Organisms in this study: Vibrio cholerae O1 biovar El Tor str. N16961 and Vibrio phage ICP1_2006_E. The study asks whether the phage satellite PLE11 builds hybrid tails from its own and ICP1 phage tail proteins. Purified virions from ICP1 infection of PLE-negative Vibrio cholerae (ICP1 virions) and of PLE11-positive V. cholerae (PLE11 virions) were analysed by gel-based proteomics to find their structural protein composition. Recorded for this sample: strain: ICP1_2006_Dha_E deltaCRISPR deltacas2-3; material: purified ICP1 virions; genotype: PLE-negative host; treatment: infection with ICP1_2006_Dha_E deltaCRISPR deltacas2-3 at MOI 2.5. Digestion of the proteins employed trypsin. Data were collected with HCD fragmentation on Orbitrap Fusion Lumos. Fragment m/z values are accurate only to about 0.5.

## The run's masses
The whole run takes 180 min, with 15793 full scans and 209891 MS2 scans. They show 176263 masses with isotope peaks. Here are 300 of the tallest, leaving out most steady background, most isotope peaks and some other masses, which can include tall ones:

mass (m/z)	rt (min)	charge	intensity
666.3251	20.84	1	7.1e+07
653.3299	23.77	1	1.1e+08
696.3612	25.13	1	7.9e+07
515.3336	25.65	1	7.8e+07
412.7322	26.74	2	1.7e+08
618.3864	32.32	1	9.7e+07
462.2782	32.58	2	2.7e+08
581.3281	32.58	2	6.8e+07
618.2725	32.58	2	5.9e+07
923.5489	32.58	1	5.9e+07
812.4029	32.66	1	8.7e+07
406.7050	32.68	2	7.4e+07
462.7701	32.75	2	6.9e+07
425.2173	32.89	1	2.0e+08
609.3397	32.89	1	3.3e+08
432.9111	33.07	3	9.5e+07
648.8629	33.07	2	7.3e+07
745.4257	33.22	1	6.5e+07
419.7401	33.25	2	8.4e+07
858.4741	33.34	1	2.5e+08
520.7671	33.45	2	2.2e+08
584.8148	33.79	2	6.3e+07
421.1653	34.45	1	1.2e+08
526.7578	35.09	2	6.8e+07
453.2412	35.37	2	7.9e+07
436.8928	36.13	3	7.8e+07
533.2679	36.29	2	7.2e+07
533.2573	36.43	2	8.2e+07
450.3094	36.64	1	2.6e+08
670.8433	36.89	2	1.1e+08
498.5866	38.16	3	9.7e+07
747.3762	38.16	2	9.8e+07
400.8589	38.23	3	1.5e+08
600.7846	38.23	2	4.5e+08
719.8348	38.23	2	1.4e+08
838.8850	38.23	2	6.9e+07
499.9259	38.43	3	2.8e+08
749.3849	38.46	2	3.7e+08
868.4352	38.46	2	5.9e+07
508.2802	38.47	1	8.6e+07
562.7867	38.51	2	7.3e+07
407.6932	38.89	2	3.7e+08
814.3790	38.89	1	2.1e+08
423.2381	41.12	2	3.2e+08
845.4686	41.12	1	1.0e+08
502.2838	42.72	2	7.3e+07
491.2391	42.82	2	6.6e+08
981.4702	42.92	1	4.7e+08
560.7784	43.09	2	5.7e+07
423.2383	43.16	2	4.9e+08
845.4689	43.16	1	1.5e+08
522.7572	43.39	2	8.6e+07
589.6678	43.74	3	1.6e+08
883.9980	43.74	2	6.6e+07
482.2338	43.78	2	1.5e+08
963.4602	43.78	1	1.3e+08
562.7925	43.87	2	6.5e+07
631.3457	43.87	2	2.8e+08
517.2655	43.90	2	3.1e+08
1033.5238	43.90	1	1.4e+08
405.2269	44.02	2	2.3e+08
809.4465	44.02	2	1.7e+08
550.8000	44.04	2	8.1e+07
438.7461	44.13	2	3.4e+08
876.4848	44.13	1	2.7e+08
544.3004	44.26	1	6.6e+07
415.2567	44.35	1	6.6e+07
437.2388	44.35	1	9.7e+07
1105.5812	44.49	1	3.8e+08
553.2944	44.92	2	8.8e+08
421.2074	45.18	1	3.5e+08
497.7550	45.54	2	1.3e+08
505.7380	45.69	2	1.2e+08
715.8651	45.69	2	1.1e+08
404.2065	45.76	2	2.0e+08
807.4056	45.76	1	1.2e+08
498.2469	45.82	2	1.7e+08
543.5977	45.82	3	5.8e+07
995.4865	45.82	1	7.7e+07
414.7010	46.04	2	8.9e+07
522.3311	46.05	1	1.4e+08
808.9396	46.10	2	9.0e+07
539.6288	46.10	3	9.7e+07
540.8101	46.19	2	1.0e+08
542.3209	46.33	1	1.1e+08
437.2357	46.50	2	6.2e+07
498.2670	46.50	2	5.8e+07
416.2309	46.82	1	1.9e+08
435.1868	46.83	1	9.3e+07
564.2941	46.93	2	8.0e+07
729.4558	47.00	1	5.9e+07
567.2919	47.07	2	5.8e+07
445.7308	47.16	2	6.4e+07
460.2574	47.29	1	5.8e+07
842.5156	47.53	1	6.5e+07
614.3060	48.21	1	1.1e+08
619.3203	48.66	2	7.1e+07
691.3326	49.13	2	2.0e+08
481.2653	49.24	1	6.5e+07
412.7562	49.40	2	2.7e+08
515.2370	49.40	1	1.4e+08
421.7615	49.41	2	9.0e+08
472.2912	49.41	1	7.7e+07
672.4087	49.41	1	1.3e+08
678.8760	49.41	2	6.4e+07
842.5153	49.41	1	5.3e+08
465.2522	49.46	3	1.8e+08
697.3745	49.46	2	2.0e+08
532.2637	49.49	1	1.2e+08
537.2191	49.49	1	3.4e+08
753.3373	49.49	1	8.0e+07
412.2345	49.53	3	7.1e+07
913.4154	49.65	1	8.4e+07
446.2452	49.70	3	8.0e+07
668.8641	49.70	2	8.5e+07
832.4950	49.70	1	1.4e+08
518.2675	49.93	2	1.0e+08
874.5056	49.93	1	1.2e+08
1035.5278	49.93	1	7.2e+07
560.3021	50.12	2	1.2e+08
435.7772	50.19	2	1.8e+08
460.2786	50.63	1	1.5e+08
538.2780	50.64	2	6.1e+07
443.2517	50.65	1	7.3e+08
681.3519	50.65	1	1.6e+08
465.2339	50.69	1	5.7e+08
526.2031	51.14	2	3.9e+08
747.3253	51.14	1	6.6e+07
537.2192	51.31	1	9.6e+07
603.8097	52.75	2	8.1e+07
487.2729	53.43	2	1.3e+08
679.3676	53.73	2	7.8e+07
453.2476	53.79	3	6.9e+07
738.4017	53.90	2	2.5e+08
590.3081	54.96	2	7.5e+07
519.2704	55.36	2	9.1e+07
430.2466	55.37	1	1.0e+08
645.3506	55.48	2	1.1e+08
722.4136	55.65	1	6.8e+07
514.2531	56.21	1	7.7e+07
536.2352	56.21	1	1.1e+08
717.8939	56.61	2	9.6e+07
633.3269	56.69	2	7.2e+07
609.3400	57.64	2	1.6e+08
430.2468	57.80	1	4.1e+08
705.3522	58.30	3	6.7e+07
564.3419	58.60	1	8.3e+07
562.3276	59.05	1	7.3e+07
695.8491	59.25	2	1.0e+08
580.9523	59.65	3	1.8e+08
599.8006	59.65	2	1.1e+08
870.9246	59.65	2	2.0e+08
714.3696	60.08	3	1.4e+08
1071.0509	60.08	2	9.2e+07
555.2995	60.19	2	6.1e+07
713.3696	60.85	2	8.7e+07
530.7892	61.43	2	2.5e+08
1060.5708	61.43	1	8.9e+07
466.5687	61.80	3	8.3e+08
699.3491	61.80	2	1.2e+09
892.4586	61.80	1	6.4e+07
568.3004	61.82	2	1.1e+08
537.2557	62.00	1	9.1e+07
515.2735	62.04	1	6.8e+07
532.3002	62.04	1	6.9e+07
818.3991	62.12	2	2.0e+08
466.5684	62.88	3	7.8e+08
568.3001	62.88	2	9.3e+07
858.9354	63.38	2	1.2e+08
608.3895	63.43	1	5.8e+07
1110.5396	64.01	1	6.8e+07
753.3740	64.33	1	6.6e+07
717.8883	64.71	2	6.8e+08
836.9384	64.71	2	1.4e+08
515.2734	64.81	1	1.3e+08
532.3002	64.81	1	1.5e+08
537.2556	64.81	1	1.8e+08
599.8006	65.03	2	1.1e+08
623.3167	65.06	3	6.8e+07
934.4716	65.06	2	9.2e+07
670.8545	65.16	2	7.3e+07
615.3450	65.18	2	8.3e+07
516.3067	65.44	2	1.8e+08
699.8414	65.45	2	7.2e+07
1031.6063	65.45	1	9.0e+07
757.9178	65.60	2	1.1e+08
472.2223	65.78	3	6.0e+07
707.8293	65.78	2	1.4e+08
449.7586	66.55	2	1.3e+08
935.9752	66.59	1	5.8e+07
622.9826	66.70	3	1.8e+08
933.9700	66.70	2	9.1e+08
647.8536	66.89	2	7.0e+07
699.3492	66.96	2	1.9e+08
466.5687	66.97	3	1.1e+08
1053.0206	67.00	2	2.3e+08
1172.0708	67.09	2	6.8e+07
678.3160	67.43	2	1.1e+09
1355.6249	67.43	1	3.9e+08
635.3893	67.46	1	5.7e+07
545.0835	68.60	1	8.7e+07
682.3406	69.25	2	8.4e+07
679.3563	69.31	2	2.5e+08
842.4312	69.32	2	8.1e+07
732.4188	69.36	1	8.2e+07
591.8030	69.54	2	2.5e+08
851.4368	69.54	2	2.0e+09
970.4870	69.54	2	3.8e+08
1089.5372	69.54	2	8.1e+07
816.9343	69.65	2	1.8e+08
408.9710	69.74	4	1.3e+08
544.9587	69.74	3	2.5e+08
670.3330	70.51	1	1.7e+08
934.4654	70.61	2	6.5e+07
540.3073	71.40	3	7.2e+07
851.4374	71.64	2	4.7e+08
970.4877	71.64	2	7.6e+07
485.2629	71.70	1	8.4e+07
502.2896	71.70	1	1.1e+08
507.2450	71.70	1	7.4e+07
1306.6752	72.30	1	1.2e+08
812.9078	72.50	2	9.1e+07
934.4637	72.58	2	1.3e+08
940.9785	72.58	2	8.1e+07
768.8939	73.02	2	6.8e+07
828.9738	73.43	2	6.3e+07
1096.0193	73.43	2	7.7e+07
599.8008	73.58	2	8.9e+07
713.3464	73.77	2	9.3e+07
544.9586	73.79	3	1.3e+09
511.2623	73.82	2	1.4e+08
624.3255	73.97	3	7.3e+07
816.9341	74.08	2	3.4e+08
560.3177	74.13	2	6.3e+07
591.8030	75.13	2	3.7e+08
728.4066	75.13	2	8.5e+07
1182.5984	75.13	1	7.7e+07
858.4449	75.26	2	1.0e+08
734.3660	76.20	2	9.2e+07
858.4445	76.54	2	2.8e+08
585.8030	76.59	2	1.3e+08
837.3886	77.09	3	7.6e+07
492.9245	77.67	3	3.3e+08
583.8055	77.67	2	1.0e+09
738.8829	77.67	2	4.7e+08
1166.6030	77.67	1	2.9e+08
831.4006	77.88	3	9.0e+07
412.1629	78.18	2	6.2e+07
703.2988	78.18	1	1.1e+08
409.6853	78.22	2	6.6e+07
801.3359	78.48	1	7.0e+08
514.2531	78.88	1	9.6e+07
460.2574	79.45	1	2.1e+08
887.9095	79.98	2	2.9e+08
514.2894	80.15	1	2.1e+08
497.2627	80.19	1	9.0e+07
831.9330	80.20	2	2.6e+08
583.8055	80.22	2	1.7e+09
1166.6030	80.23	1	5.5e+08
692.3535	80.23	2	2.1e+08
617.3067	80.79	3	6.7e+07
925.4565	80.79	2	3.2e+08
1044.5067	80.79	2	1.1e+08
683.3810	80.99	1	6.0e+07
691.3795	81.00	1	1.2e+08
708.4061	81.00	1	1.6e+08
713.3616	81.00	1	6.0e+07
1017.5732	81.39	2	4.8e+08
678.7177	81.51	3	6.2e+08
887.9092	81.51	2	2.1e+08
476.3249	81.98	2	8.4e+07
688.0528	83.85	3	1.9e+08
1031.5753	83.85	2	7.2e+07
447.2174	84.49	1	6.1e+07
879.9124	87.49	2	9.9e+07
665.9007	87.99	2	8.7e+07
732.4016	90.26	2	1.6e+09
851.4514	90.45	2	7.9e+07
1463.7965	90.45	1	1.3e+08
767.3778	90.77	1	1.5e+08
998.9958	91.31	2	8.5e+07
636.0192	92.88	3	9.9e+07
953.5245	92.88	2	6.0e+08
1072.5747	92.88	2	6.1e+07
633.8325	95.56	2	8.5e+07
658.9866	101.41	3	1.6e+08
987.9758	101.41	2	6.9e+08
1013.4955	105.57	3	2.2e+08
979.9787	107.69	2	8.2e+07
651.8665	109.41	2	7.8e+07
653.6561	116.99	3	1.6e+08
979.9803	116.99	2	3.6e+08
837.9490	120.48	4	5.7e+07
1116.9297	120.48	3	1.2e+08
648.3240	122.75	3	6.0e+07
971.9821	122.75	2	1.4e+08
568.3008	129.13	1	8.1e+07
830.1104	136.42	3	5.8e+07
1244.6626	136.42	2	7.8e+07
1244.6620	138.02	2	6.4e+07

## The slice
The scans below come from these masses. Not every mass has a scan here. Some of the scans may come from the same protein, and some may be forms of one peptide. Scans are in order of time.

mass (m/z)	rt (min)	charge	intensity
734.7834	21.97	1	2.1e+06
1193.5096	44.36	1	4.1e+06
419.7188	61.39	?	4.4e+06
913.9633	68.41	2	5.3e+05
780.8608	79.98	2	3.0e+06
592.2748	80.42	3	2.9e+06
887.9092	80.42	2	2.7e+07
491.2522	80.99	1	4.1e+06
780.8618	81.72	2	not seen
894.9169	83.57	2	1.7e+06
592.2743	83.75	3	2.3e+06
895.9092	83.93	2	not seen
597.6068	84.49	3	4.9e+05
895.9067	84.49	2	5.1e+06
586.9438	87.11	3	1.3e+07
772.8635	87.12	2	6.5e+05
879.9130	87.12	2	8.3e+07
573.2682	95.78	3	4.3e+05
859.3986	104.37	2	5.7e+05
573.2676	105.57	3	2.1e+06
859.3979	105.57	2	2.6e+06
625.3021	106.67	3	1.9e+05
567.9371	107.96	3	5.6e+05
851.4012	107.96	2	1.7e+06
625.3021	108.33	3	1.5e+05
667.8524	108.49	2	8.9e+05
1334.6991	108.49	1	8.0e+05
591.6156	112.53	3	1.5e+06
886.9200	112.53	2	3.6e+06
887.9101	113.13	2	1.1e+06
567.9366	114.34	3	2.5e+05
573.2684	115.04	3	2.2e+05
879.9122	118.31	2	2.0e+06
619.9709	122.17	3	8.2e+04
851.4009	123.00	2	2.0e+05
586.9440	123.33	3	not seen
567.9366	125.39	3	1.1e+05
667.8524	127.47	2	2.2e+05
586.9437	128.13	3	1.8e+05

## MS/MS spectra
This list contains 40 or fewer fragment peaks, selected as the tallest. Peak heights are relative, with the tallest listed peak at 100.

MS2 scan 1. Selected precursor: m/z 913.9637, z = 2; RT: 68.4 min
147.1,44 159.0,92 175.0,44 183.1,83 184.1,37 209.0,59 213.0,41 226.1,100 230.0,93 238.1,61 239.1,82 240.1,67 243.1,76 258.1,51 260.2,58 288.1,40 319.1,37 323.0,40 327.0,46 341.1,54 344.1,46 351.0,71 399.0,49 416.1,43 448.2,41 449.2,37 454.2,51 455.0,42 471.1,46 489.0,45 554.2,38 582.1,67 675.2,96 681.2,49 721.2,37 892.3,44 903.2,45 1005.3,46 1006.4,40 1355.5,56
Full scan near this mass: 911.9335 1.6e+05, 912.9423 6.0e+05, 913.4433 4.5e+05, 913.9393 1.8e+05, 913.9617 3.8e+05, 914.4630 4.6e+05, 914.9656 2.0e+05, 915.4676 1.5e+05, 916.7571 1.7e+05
Suggested sequence: NDNKPINQEVWNDLK, probability 99%
Fragment annotation:
ion	m/z
y1	147.1
W immonium	159.0
b2-17	213.0
b2	230.0
y2	260.2
b3-17	327.0
b3	344.1
y4	489.0
y5	675.2
y7	903.2
y11	1355.5

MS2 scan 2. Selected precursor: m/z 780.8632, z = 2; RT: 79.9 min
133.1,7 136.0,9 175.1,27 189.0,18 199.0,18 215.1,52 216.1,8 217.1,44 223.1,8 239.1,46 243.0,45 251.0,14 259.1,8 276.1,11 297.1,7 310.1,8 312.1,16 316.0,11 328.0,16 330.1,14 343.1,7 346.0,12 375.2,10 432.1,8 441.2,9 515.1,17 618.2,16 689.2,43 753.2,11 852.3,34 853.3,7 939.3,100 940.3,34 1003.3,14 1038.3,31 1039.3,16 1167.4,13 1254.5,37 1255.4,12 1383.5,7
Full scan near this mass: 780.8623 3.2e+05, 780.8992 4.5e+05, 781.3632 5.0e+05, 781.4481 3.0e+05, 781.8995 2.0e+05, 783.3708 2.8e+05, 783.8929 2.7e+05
Suggested sequence: IESEVSYAC[+57.0215]M[+15.9949]VTR, probability 99%
Fragment annotation:
ion	m/z
Y immonium	136.0
y1	175.1
a2	215.1
b2	243.0
y2-17	259.1
y2	276.1
b3-18	312.1
b3	330.1
y3	375.2
b4-18	441.2
y6	753.2
y8	1003.3

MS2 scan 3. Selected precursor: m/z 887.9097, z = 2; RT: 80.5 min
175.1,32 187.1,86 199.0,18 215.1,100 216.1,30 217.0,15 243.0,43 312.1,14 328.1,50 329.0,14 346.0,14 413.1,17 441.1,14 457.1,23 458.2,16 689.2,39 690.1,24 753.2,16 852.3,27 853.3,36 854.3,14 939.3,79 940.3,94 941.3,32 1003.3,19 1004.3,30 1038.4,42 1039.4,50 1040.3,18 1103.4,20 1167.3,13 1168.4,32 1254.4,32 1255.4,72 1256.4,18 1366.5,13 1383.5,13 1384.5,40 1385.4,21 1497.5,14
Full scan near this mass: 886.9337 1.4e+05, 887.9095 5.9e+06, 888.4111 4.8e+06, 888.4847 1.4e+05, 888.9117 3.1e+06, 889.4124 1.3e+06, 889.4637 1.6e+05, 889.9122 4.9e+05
Against scan 2, this peptide measures about 214.09 Da heavier. The peaks in common include scan 2's y1, y6 and y8. Moved by the same mass: that scan's b2 to 457.1 (b4 here).
Suggested sequence: DVIESEVSYAC[+57.0215]M[+15.9949]VTR, probability 99%
Fragment annotation:
ion	m/z
y1	175.1
a2	187.1
b2	215.1
b3	328.1
b4	457.1
y6	753.2
y8	1003.3
b9-18	1004.3
b12-17	1383.5

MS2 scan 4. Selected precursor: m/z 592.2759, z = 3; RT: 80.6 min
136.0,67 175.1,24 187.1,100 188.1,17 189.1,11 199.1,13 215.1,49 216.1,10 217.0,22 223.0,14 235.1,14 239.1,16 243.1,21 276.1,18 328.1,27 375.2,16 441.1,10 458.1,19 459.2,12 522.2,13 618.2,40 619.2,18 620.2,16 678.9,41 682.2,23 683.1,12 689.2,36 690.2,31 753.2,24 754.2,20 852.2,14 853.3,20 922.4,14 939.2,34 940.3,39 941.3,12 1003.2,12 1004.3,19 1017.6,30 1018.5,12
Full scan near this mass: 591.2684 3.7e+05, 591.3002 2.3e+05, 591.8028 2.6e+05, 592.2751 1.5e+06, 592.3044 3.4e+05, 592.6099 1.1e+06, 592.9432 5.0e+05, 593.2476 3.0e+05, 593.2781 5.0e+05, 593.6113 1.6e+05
Same neutral mass as scan 3, at another charge and at about the same time. Recurring here: that scan's b2, b3, y1 and y6.
Suggested sequence: DVIESEVSYAC[+57.0215]M[+15.9949]VTR, probability 99%
Fragment annotation:
ion	m/z
Y immonium	136.0
y1	175.1
a2	187.1
b2	215.1
y2	276.1
b3	328.1
y3	375.2
y4	522.2
b11-18^2	618.2
y5	682.2
y5 iso1	683.1
y6	753.2

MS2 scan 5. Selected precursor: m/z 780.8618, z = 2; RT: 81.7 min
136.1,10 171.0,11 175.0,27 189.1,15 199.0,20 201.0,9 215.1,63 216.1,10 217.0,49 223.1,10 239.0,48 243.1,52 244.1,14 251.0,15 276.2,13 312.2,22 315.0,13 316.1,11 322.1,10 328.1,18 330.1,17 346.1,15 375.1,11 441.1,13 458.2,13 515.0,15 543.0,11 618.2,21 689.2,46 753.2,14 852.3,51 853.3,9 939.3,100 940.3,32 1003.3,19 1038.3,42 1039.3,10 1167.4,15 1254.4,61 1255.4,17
Same precursor as scan 2, but 2 min later. Recurring here: that scan's b2, b3, y1, y2, y3, y6 and y8.
Suggested sequence: IESEVSYAC[+57.0215]M[+15.9949]VTR, probability 99%
Fragment annotation:
ion	m/z
Y immonium	136.1
y1	175.0
a2	215.1
b2	243.1
y2	276.2
b3-18	312.2
b3	330.1
y3	375.1
b4-18	441.1
y6	753.2
y8	1003.3

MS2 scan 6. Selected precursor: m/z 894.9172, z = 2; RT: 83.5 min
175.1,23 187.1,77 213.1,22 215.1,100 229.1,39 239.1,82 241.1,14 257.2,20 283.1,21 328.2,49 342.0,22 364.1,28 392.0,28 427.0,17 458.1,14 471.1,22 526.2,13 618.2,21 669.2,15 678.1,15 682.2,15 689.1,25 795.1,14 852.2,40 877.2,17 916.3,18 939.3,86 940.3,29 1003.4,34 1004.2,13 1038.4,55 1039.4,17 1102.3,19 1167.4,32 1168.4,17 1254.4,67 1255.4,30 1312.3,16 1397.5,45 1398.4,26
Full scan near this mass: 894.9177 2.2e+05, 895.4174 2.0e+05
Suggested sequence: DVIE[+14.0157]SEVSYAC[+57.0215]M[+15.9949]VTR, probability 45%; or DVIESE[+14.0157]VSYAC[+57.0215]M[+15.9949]VTR, probability 40%
Fragment annotation, taking the likeliest candidate:
ion	m/z
y1	175.1
a2	187.1
b2	215.1
b3	328.2
b4	471.1
b6-18	669.2
y5	682.2
y7	916.3
y8	1003.4
y8 iso1	1004.2

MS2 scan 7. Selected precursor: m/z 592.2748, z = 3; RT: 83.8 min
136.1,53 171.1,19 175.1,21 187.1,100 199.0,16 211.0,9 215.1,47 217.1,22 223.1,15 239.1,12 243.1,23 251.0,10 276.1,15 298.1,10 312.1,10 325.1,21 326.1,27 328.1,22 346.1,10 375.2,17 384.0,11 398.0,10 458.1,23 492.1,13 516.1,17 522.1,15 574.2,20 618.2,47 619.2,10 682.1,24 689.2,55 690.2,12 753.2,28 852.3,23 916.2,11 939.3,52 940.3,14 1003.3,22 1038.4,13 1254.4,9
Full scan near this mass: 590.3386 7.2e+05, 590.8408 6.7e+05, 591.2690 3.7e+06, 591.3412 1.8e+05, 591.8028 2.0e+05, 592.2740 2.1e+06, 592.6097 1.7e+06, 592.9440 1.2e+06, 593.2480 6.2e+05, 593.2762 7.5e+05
The same neutral mass as scan 3, at another charge, but 3 min later. The peaks in common include that scan's b2, b3, y1, y6 and y8.
Suggested sequence: DVIESEVSYAC[+57.0215]M[+15.9949]VTR, probability 99%
Fragment annotation:
ion	m/z
Y immonium	136.1
y1	175.1
a2	187.1
b2	215.1
y2	276.1
b3	328.1
y3	375.2
y4	522.1
b11-18^2	618.2
y5	682.1
y6	753.2
y7	916.2
y8	1003.3

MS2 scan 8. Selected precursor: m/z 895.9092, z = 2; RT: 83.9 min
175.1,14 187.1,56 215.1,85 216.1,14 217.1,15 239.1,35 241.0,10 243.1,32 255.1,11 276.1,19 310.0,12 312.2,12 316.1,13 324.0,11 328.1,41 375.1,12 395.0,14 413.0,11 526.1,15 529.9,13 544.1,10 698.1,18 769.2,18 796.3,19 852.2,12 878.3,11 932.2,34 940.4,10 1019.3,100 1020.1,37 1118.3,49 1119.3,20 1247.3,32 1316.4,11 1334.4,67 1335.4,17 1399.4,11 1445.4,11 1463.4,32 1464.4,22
Relative to scan 4, this peptide measures about 16.00 Da heavier. The peaks in common include that scan's b2, b3, y1, y2 and y3. Shifted by that mass: scan 4's y5 to 698.1, y6 to 769.2.
Suggested sequence: DVIESEVSYAC[+57.0215]M[+31.9898]VTR, probability 90%
Fragment annotation:
ion	m/z
y1	175.1
a2	187.1
b2	215.1
y2	276.1
b3-18	310.0
b3	328.1
y3	375.1
b5-18	526.1
b5	544.1
y5	698.1
y6	769.2
y7	932.2
y8	1019.3
y8 iso1	1020.1
y9	1118.3
y9 iso1	1119.3
y10	1247.3
y11-18	1316.4
y11	1334.4
y11 iso1	1335.4
y12-18	1445.4
y12	1463.4
y12 iso1	1464.4

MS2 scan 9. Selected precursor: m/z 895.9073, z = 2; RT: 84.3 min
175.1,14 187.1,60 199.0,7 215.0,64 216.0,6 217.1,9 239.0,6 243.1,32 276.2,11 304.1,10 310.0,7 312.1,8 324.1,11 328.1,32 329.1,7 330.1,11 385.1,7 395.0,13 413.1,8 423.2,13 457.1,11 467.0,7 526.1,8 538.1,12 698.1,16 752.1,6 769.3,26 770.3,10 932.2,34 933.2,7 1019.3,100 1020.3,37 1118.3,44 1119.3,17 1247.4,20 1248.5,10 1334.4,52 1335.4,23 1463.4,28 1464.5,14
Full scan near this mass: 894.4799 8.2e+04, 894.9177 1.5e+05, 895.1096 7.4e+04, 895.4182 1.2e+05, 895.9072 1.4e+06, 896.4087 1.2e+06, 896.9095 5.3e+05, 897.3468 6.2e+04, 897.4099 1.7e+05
Same precursor as scan 8 and at about the same time. Recurring here: that scan's y5, y6, y7, y8, y9, y10, y11 and y12.
Suggested sequence: DVIESEVSYAC[+57.0215]M[+31.9898]VTR, probability 85%
Fragment annotation:
ion	m/z
y1	175.1
a2	187.1
b2	215.0
y2	276.2
b3-18	310.0
b3	328.1
b4	457.1
y7^2	467.0
b5-18	526.1
y4	538.1
y5	698.1
y6-17	752.1
y6	769.3
y6 iso1	770.3
y7	932.2
y7 iso1	933.2
y8	1019.3
y8 iso1	1020.3
y9	1118.3
y9 iso1	1119.3
y10	1247.4
y10 iso1	1248.5
y11	1334.4
y11 iso1	1335.4
y12	1463.4
y12 iso1	1464.5

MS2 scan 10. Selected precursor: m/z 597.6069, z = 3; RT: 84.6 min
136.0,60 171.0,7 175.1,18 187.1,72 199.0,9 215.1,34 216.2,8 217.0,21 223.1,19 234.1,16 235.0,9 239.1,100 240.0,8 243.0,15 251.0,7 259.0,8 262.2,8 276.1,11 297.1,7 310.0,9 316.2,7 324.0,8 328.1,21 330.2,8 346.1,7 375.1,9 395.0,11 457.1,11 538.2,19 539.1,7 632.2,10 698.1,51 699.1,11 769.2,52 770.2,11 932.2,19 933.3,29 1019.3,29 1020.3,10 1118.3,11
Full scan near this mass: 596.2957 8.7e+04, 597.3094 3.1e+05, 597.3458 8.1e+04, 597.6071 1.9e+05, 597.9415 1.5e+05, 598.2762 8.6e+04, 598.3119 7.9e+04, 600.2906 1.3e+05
Same neutral mass as scan 9, in a different charge state and at about the same time. The peaks in common include scan 9's y1, y2, y4, y5, y6, y7, y8 and y9.
Suggested sequence: DVIESEVSYAC[+57.0215]M[+31.9898]VTR, probability 90%
Fragment annotation:
ion	m/z
Y immonium	136.0
y1	175.1
a2	187.1
b2	215.1
y2-17	259.0
y2	276.1
b3-18	310.0
b3	328.1
y3	375.1
b4	457.1
y4	538.2
y4 iso1	539.1
y5	698.1
y5 iso1	699.1
y6	769.2
y6 iso1	770.2
y7	932.2
y8	1019.3
y8 iso1	1020.3
y9	1118.3

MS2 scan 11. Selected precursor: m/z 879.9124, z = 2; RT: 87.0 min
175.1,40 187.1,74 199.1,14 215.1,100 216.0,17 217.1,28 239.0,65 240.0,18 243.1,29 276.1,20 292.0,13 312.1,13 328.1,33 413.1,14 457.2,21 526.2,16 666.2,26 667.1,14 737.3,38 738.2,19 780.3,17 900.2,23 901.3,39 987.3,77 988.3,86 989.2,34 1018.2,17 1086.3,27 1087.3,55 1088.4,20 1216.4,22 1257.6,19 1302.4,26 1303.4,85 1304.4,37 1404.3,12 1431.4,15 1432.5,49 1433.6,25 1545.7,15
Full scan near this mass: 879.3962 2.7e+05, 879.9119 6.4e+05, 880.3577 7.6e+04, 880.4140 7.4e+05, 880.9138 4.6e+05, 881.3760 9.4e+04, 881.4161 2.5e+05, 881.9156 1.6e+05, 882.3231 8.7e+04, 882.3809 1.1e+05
Compared with scan 7, this peptide measures about 15.99 Da lighter. The peaks in common include that scan's b2, b3, y1 and y2. Moved by the same mass: scan 7's y5 to 666.2, y6 to 737.3, y7 to 900.2, y8 to 987.3.
Suggested sequence: DVIESEVSYAC[+57.0215]MVTR, probability 99%
Fragment annotation:
ion	m/z
y1	175.1
a2	187.1
b2	215.1
y2	276.1
b3	328.1
b4	457.2
b5-18	526.2
y5	666.2
y5 iso1	667.1
y6	737.3
y6 iso1	738.2
y7	900.2
y8	987.3
y9	1086.3
y11	1302.4
y12	1431.4

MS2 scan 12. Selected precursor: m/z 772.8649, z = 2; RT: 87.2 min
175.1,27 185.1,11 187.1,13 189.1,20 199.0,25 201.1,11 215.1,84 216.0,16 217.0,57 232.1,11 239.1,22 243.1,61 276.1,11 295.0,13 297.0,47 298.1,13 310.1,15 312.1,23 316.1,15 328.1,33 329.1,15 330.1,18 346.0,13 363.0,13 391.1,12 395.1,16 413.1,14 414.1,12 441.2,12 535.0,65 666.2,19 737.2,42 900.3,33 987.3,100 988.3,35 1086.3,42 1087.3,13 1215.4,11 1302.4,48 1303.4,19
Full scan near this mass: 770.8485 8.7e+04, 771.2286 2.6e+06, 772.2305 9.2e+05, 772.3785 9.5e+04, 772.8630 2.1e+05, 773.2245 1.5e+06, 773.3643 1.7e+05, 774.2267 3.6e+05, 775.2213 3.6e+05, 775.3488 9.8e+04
Against scan 5, the neutral mass is about 15.99 Da lighter. The peaks in common include scan 5's b2, b3, y1 and y2. Shifted by that mass: that scan's y6 to 737.2, y8 to 987.3.
Suggested sequence: IESEVSYAC[+57.0215]MVTR, probability 99%
Fragment annotation:
ion	m/z
y1	175.1
a2	215.1
b2	243.1
y2	276.1
b3-18	312.1
b3	330.1
b4-18	441.2
y5	666.2
y6	737.2
y7	900.3
y8	987.3
y8 iso1	988.3
y9	1086.3
y9 iso1	1087.3
y10	1215.4
y11	1302.4
y11 iso1	1303.4

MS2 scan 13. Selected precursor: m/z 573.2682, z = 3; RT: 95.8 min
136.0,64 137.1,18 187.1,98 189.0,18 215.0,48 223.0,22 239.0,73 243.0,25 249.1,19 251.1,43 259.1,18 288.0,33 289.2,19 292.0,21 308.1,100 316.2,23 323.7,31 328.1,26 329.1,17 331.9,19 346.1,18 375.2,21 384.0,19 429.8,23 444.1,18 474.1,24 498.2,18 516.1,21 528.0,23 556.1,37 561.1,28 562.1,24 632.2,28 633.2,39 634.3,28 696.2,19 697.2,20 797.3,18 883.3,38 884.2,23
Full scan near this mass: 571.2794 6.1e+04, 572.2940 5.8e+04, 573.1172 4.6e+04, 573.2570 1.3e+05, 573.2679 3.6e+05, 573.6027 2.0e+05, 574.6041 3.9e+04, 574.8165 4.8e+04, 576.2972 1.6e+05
Against scan 7, this peptide measures about 57.02 Da lighter. Recurring here: that scan's b2, b3 and y3. Shifted by that mass: that scan's y6 to 696.2.
Suggested sequence: DVIESEVSYACM[+15.9949]VTR, probability 65%
Fragment annotation:
ion	m/z
Y immonium	136.0
a2	187.1
b2	215.0
y2-17	259.1
b3	328.1
y3	375.2
y8^2	474.1
y6	696.2

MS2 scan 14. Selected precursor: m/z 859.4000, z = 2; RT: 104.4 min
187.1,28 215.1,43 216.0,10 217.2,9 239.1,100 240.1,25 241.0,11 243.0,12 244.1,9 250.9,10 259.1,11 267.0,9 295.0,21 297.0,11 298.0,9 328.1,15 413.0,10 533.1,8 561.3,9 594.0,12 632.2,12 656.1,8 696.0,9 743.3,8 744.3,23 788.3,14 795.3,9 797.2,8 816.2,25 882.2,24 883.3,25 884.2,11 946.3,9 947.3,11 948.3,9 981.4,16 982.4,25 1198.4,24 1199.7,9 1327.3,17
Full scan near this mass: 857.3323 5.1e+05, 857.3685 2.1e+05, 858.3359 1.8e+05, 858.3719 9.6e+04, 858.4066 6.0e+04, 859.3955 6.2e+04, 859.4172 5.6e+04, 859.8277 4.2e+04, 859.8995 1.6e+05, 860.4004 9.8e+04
Relative to scan 7, this peptide measures about 57.02 Da lighter. Shared peaks include that scan's b2 and b3. Moved by the same mass: that scan's y8 to 946.3.
Suggested sequence: DVIESEVSYACM[+15.9949]VTR, probability 55%
Fragment annotation:
ion	m/z
a2	187.1
b2	215.1
y2-17	259.1
b3	328.1
y12^2	696.0
y13-18^2	743.3
y8	946.3

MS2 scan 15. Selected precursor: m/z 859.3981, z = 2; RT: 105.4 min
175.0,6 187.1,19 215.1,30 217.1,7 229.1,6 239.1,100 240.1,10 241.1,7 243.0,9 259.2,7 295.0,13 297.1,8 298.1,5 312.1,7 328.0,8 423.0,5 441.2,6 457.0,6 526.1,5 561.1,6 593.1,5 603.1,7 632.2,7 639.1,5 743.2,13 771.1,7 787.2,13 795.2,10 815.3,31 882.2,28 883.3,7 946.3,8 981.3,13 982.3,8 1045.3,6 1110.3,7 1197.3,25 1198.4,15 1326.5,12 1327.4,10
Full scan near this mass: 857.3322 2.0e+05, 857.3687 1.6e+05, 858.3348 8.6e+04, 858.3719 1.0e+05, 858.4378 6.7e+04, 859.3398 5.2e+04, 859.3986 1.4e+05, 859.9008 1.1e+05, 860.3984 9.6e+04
Compared with scan 7, this peptide measures about 57.02 Da lighter. The peaks in common include that scan's b2, b3 and y1. Moved by the same mass: scan 7's y8 to 946.3.
Suggested sequence: DVIESEVSYACM[+15.9949]VTR, probability 85%
Fragment annotation:
ion	m/z
y1	175.0
a2	187.1
b2	215.1
y2-17	259.2
b3	328.0
b4	457.0
b5-18	526.1
y13-18^2	743.2
y8	946.3
y9	1045.3

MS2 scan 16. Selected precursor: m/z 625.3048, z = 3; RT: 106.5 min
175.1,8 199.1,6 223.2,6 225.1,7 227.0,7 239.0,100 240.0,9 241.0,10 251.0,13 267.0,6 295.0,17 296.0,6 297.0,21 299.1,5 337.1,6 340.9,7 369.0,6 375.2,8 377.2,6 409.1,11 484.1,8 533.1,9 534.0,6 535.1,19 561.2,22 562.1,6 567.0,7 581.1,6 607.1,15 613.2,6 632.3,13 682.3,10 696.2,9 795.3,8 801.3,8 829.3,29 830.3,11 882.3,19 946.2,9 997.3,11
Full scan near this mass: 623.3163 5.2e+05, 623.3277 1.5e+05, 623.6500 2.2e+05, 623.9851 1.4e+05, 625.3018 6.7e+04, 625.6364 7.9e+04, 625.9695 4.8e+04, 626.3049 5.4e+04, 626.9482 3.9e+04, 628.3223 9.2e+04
Compared with scan 15, the neutral mass is about 156.11 Da heavier. Recurring here: that scan's y1 and y8. Shifted by that mass: scan 15's b3 to 484.1 (b4 here), b4 to 613.2 (b5 here).
Suggested sequence: RDVIESEVSYACM[+15.9949]VTR, probability 55%
Fragment annotation:
ion	m/z
y1	175.1
y3	375.2
b4	484.1
y5-18	607.1
b5	613.2
b6-18	682.3
y6	696.2
a7	801.3
b7	829.3
b7 iso1	830.3
y8	946.2
b9-18	997.3

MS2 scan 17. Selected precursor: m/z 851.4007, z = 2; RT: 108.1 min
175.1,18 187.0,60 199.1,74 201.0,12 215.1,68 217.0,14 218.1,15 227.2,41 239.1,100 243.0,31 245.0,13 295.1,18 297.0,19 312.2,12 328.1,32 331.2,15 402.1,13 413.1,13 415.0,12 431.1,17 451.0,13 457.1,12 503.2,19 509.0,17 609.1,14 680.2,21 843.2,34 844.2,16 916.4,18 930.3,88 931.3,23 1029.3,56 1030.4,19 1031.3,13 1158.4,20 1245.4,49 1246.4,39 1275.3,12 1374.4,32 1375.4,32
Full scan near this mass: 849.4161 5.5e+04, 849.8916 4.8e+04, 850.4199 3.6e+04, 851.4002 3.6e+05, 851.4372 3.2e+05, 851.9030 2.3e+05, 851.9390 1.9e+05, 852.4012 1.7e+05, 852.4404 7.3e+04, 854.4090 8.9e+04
Relative to scan 11, the neutral mass is about 57.02 Da lighter. The peaks in common include that scan's b2, b3, b4 and y1. Shifted by that mass: scan 11's y5 to 609.1, y6 to 680.2, y7 to 843.2, y8 to 930.3, y9 to 1029.3.
Suggested sequence: DVIESEVSYACMVTR, probability 99%
Fragment annotation:
ion	m/z
y1	175.1
a2	187.0
b2	215.1
b3	328.1
y7-18^2	413.1
b4	457.1
y5	609.1
y6	680.2
y7	843.2
y7 iso1	844.2
y8	930.3
y8 iso1	931.3
y9	1029.3
y9 iso1	1030.4
y10	1158.4
y11	1245.4
y11 iso1	1246.4
y12	1374.4
y12 iso1	1375.4

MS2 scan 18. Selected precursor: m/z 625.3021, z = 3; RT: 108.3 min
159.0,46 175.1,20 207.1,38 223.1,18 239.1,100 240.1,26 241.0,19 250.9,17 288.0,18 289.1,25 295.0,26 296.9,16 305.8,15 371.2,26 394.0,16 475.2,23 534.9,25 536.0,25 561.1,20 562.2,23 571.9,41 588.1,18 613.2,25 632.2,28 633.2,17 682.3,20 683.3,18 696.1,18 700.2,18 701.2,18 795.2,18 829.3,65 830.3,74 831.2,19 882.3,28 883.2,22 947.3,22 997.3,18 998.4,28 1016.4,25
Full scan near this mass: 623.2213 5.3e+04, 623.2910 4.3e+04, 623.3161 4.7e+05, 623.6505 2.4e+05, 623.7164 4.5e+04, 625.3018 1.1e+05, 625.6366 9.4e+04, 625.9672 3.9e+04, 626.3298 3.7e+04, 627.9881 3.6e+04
Relative to scan 15, this peptide measures about 156.10 Da heavier. Shared peaks include scan 15's y1. Shifted by that mass: scan 15's b2 to 371.2 (b3 here), b4 to 613.2 (b5 here).
Suggested sequence: RDVIESEVSYACM[+15.9949]VTR, probability 70%
Fragment annotation:
ion	m/z
y1	175.1
b3	371.2
y10^2	588.1
b5	613.2
b6-18	682.3
y6 or y12^2	696.1
b6	700.2
b7	829.3

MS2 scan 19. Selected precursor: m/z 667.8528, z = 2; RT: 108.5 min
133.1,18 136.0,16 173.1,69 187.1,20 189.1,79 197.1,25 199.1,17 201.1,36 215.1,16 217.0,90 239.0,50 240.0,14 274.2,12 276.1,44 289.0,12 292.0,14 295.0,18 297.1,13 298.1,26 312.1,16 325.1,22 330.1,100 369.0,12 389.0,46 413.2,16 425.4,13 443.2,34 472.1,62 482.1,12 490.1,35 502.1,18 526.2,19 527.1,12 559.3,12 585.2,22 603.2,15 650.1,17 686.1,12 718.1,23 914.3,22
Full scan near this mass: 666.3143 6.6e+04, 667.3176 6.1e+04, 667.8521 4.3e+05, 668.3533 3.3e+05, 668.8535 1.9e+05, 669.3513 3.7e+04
Suggested sequence: SELIC[+57.0215]DLTITVA, probability 99%
Fragment annotation:
ion	m/z
y2	189.1
b2-18	199.1
b2	217.0
b3-18	312.1
b3	330.1
b4	443.2
b5-18	585.2
b5	603.2
b6	718.1
b8-18	914.3

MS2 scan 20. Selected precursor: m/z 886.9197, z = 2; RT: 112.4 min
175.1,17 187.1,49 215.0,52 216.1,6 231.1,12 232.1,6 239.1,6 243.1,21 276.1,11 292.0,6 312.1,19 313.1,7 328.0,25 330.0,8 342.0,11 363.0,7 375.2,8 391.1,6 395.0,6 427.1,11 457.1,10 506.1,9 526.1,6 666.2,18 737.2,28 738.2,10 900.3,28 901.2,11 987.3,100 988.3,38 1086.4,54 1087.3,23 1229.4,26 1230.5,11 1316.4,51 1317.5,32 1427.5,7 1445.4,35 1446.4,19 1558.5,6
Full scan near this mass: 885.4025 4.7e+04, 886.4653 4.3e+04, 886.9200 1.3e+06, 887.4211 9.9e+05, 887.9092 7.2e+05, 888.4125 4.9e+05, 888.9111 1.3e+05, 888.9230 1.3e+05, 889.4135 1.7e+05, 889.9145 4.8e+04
Relative to scan 11, the neutral mass is about 14.01 Da heavier. Recurring here: that scan's b4, y1, y2, y5, y6, y7, y8 and y9. Shifted by that mass: scan 11's y11 to 1316.4, y12 to 1445.4.
Suggested sequence: DVIESE[+14.0157]VSYAC[+57.0215]MVTR, probability 90%
Fragment annotation:
ion	m/z
y1	175.1
a2	187.1
b2	215.0
y2	276.1
b3	328.0
y3	375.2
b4	457.1
y4	506.1
b5-18	526.1
y5	666.2
y6	737.2
y6 iso1	738.2
y7	900.3
y7 iso1	901.2
y8	987.3
y8 iso1	988.3
y9	1086.4
y9 iso1	1087.3
y10	1229.4
y10 iso1	1230.5
y11	1316.4
y11 iso1	1317.5
y12-18	1427.5
y12	1445.4
y12 iso1	1446.4
y13	1558.5

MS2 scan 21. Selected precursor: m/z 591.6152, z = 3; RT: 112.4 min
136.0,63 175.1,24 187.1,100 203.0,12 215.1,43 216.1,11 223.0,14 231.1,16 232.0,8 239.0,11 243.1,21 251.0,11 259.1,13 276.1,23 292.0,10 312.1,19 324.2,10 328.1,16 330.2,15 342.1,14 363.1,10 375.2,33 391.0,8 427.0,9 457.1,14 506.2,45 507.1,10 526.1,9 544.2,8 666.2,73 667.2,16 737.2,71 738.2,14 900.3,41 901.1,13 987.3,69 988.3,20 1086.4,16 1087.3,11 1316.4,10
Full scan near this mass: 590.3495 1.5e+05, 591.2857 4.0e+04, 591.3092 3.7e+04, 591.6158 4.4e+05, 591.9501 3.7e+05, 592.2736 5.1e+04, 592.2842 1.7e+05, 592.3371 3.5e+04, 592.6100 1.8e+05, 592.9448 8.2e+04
The same neutral mass as scan 20, in a different charge state and at about the same time. Shared peaks include that scan's y3, y4, y5, y6, y7, y8, y9 and y11.
Suggested sequence: DVIESE[+14.0157]VSYAC[+57.0215]MVTR, probability 85%
Fragment annotation:
ion	m/z
Y immonium	136.0
y1	175.1
a2	187.1
b2	215.1
y2-17	259.1
y2	276.1
b3	328.1
y3	375.2
b4	457.1
y4	506.2
y4 iso1	507.1
b5-18	526.1
b5	544.2
y5	666.2
y5 iso1	667.2
y6	737.2
y6 iso1	738.2
y7	900.3
y7 iso1	901.1
y8	987.3
y8 iso1	988.3
y9	1086.4
y9 iso1	1087.3
y11	1316.4

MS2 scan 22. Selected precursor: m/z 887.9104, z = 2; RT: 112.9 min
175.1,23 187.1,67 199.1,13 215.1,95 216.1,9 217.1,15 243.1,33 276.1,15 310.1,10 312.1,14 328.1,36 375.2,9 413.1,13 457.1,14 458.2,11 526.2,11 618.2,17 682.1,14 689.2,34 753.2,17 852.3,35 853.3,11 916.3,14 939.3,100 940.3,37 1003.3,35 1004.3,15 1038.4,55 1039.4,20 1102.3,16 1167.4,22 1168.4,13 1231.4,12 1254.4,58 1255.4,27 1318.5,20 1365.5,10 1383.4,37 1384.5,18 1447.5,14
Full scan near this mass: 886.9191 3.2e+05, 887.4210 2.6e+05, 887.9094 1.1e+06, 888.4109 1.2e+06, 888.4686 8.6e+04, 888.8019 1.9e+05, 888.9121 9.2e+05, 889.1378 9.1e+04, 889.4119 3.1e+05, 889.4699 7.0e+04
The same neutral mass as scan 4, in a different charge state, but 32 min later. Recurring here: that scan's b2, b3, y1, y2, y3, y5 and y6.
Suggested sequence: DVIESEVSYAC[+57.0215]M[+15.9949]VTR, probability 99%
Fragment annotation:
ion	m/z
y1	175.1
a2	187.1
b2	215.1
y2	276.1
b3-18	310.1
b3	328.1
y3	375.2
b4	457.1
b5-18	526.2
y5	682.1
y6	753.2
y7	916.3
y8	1003.3
y8 iso1	1004.3
y9	1102.3
y10	1231.4
y11	1318.5
y12	1447.5

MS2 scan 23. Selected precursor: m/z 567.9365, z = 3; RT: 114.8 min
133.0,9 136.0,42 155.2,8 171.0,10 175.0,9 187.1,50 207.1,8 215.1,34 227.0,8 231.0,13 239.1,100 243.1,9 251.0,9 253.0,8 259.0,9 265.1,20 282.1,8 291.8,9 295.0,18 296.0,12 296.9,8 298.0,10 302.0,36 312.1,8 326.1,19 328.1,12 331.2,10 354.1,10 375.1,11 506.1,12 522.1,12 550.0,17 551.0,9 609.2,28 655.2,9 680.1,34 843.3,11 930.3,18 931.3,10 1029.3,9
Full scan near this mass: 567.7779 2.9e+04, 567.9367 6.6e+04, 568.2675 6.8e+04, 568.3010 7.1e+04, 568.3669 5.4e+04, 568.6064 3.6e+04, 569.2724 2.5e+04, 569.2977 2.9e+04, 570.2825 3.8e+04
The same neutral mass as scan 17, at another charge, but 7 min later. Recurring here: that scan's b2, b3, y1, y5, y6, y7, y8 and y9.
Suggested sequence: DVIESEVSYACMVTR, probability 99%
Fragment annotation:
ion	m/z
Y immonium	136.0
y1	175.0
a2	187.1
b2	215.1
y2-17	259.0
b3	328.1
y3	375.1
y4	506.1
y5	609.2
b6-18 or b12-18^2	655.2
y6	680.1
y7	843.3
y8	930.3
y8 iso1	931.3
y9	1029.3

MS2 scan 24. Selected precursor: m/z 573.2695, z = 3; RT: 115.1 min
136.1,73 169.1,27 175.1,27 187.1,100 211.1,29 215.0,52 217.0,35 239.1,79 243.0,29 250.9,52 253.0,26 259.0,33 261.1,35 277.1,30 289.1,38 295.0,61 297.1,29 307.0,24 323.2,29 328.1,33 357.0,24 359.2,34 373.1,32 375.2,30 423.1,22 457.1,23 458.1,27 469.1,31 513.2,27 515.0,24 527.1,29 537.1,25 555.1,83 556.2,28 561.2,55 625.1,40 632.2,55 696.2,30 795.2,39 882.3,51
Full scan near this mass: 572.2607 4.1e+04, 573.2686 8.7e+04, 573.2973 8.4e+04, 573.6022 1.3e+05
The same neutral mass as scan 15, in a different charge state, but 10 min later. Recurring here: scan 15's b2, b3, b4 and y1.
Suggested sequence: DVIESEVSYACM[+15.9949]VTR, probability 99%
Fragment annotation:
ion	m/z
Y immonium	136.1
y1	175.1
a2	187.1
b2	215.0
b3	328.1
y3	375.2
b4	457.1
b5-17	527.1
y5	625.1
y6	696.2

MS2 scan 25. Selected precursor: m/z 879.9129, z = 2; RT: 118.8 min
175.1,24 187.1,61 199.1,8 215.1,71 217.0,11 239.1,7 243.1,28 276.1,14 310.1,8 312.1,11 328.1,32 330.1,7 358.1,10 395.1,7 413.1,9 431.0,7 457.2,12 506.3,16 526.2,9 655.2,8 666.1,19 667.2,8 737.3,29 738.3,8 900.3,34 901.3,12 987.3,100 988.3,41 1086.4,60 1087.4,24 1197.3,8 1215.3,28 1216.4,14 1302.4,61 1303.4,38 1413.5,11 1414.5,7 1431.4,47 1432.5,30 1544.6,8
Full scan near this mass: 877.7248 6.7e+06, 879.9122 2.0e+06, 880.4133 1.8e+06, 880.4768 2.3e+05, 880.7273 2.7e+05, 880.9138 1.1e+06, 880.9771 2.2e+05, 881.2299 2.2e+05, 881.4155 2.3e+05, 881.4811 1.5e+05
Same precursor as scan 11, but 32 min later. Shared peaks include that scan's y2, y5, y6, y7, y8, y9, y11 and y12.
Suggested sequence: DVIESEVSYAC[+57.0215]MVTR, probability 99%
Fragment annotation:
ion	m/z
y1	175.1
a2	187.1
b2	215.1
y2	276.1
b3-18	310.1
b3	328.1
y3-17	358.1
b4	457.2
y4	506.3
b5-18	526.2
b6-18	655.2
y5	666.1
y5 iso1	667.2
y6	737.3
y6 iso1	738.3
y7	900.3
y7 iso1	901.3
y8	987.3
y8 iso1	988.3
y9	1086.4
y9 iso1	1087.4
y10-18	1197.3
y10	1215.3
y10 iso1	1216.4
y11	1302.4
y11 iso1	1303.4
y12-18	1413.5
y12	1431.4
y12 iso1	1432.5
y13	1544.6

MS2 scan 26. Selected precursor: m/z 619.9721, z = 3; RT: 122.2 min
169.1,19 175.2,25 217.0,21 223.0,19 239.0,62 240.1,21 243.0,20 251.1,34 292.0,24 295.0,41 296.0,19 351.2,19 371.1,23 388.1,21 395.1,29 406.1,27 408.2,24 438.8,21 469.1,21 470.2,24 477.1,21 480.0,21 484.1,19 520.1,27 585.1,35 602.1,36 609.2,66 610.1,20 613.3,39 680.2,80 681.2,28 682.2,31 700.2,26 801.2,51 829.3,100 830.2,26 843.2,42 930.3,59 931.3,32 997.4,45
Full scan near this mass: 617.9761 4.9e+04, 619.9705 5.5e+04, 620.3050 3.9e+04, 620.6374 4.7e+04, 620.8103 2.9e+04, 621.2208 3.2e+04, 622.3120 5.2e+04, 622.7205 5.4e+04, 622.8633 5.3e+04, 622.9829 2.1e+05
Relative to scan 23, this peptide measures about 156.11 Da heavier. Shared peaks include scan 23's y1, y5, y6, y7 and y8. Moved by the same mass: scan 23's b2 to 371.1 (b3 here), b3 to 484.1 (b4 here).
Suggested sequence: RDVIESEVSYACMVTR, probability 99%
Fragment annotation:
ion	m/z
y1	175.2
b3	371.1
b4	484.1
y5	609.2
y5 iso1	610.1
b5	613.3
y6	680.2
y6 iso1	681.2
b6	700.2
b7	829.3
b7 iso1	830.2
y7	843.2
y8	930.3
y8 iso1	931.3
b9-18	997.4

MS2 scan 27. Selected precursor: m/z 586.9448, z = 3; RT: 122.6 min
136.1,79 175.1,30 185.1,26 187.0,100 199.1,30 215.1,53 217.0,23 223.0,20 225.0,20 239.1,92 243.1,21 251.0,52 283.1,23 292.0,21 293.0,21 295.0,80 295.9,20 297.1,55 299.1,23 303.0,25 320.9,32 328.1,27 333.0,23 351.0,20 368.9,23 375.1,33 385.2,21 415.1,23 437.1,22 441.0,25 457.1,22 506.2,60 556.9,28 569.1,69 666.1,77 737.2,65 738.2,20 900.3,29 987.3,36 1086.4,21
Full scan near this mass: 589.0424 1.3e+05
The same neutral mass as scan 25, in a different charge state, but 4 min later. Shared peaks include that scan's b4, y1, y4, y5, y6, y7, y8 and y9.
Suggested sequence: DVIESEVSYAC[+57.0215]MVTR, probability 99%
Fragment annotation:
ion	m/z
Y immonium	136.1
y1	175.1
a2	187.0
b2	215.1
b3	328.1
y3	375.1
b4	457.1
y4	506.2
y5	666.1
y6	737.2
y6 iso1	738.2
y7	900.3
y8	987.3
y9	1086.4

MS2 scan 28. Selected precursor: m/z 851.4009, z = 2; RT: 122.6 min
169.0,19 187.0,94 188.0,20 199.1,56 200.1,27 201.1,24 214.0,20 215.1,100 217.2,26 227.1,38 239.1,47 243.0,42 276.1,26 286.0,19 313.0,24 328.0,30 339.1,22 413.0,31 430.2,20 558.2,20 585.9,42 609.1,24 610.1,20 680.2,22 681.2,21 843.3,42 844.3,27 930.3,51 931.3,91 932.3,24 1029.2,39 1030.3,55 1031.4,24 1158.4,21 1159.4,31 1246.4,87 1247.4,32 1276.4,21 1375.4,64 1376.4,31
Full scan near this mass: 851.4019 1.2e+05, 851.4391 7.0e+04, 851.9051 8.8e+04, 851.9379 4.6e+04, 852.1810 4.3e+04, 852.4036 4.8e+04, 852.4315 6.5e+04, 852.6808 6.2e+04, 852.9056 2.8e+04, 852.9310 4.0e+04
The same precursor as scan 17, but 15 min later. Recurring here: that scan's b2, b3, y5, y6, y7, y8, y9 and y10.
Suggested sequence: DVIESEVSYACMVTR, probability 99%
Fragment annotation:
ion	m/z
a2	187.0
b2	215.1
y2	276.1
b3	328.0
y5	609.1
y6	680.2
y7	843.3
y7 iso1	844.3
y8	930.3
y9	1029.2
y10	1158.4

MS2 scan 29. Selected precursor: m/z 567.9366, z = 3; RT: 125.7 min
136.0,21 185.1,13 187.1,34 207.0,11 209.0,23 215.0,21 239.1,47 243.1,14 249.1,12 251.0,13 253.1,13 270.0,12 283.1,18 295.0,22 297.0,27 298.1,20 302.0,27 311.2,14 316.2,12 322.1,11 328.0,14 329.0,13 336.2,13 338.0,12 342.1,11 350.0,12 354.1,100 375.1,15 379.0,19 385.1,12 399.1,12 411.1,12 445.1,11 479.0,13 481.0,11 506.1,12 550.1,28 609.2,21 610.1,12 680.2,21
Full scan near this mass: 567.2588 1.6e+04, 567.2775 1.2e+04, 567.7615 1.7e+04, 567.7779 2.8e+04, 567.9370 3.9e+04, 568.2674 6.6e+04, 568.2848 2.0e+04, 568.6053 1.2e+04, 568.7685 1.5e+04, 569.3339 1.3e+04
Same precursor as scan 23, but 11 min later. Shared peaks include scan 23's b2, y3, y4, y5 and y6.
Suggested sequence: DVIESEVSYACMVTR, probability 90%
Fragment annotation:
ion	m/z
Y immonium	136.0
a2	187.1
b2	215.0
y3	375.1
y4	506.1
y5	609.2
y6	680.2

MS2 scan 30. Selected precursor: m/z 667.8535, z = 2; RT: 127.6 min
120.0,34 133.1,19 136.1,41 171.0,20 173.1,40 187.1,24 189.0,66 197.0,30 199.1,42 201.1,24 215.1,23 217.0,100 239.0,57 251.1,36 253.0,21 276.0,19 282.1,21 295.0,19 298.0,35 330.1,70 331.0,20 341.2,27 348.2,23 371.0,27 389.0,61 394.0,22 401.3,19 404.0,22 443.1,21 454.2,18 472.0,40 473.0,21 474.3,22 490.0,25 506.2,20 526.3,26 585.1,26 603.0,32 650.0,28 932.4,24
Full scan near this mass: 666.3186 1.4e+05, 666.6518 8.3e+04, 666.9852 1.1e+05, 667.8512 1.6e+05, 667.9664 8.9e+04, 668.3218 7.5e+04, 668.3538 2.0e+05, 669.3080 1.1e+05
Same precursor as scan 19, but 19 min later. Shared peaks include that scan's b2, b3 and b4.
Suggested sequence: SELIC[+57.0215]DLTITVA, probability 98%
Fragment annotation:
ion	m/z
y2-18	171.0
y2 or a2	189.0
b2	217.0
b3	330.1
b4	443.1
b5-18	585.1
b8	932.4

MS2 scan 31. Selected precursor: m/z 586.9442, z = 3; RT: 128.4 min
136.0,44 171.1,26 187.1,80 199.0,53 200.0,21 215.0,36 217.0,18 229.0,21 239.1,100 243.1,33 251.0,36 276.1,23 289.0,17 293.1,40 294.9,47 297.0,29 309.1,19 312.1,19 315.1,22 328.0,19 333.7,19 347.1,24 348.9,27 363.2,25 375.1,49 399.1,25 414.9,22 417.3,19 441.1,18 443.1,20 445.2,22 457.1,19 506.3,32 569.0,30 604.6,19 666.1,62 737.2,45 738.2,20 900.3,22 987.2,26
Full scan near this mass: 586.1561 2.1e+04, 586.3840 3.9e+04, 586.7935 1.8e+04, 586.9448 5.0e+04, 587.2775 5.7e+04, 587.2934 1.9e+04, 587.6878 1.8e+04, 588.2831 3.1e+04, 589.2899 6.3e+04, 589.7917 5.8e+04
Same neutral mass as scan 25, at another charge, but 10 min later. Shared peaks include scan 25's b3, b4, y2, y4, y5, y6, y7 and y8.
Suggested sequence: DVIESEVSYAC[+57.0215]MVTR, probability 99%
Fragment annotation:
ion	m/z
Y immonium	136.0
a2	187.1
b2	215.0
y2	276.1
b3	328.0
y5^2	333.7
y3	375.1
b4	457.1
y4	506.3
y5	666.1
y6	737.2
y6 iso1	738.2
y7	900.3
y8	987.2

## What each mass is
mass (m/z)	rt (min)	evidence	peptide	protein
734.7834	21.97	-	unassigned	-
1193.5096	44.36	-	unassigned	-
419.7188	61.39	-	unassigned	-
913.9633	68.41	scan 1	NDNKPINQEVWNDLK	pckA
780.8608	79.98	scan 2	IESEVSYAC[+57.0215]M[+15.9949]VTR	ORF122
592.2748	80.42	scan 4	DVIESEVSYAC[+57.0215]M[+15.9949]VTR	ORF122
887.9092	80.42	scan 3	DVIESEVSYAC[+57.0215]M[+15.9949]VTR	ORF122
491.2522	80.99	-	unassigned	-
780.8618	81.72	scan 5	IESEVSYAC[+57.0215]M[+15.9949]VTR	ORF122
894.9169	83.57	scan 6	DVIE[+14.0157]SEVSYAC[+57.0215]M[+15.9949]VTR (site uncertain)	ORF122
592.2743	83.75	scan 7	DVIESEVSYAC[+57.0215]M[+15.9949]VTR	ORF122
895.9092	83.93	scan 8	DVIESEVSYAC[+57.0215]M[+31.9898]VTR	ORF122
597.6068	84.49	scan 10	DVIESEVSYAC[+57.0215]M[+31.9898]VTR	ORF122
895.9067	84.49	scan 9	DVIESEVSYAC[+57.0215]M[+31.9898]VTR	ORF122
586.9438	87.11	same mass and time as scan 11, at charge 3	DVIESEVSYAC[+57.0215]MVTR	ORF122
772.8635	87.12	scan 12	IESEVSYAC[+57.0215]MVTR	ORF122
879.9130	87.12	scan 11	DVIESEVSYAC[+57.0215]MVTR	ORF122
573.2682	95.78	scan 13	DVIESEVSYACM[+15.9949]VTR (uncertain)	ORF122, if the peptide is right
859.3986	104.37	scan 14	DVIESEVSYACM[+15.9949]VTR (uncertain)	ORF122, if the peptide is right
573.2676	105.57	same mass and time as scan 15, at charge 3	DVIESEVSYACM[+15.9949]VTR	ORF122
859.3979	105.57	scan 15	DVIESEVSYACM[+15.9949]VTR	ORF122
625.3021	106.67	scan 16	RDVIESEVSYACM[+15.9949]VTR (uncertain)	ORF122, if the peptide is right
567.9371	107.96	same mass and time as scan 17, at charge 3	DVIESEVSYACMVTR	ORF122
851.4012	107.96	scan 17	DVIESEVSYACMVTR	ORF122
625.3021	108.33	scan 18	RDVIESEVSYACM[+15.9949]VTR (uncertain)	ORF122, if the peptide is right
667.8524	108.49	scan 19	SELIC[+57.0215]DLTITVA	ORF122
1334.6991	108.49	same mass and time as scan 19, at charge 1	SELIC[+57.0215]DLTITVA	ORF122
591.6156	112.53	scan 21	DVIESE[+14.0157]VSYAC[+57.0215]MVTR	ORF122
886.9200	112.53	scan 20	DVIESE[+14.0157]VSYAC[+57.0215]MVTR	ORF122
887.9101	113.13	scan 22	DVIESEVSYAC[+57.0215]M[+15.9949]VTR	ORF122
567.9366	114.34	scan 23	DVIESEVSYACMVTR	ORF122
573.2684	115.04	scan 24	DVIESEVSYACM[+15.9949]VTR	ORF122
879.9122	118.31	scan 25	DVIESEVSYAC[+57.0215]MVTR	ORF122
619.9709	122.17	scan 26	RDVIESEVSYACMVTR	ORF122
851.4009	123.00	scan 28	DVIESEVSYACMVTR	ORF122
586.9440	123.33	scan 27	DVIESEVSYAC[+57.0215]MVTR	ORF122
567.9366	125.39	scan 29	DVIESEVSYACMVTR	ORF122
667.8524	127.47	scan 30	SELIC[+57.0215]DLTITVA	ORF122
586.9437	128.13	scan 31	DVIESEVSYAC[+57.0215]MVTR	ORF122

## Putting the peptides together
- Scans 2, 3, 4, 5, 6, 7, 8, 9, 10, 11, 12, 15, 17, 19, 20, 21, 22, 23, 24, 25, 26, 27, 28, 29, 30 and 31: 4 peptides of Putative major head protein (ORF122, F1D1E5, Vibrio phage ICP1). These scans cover residues 312-339 of its 339 residues. Scans 13, 14, 16 and 18 may belong here too.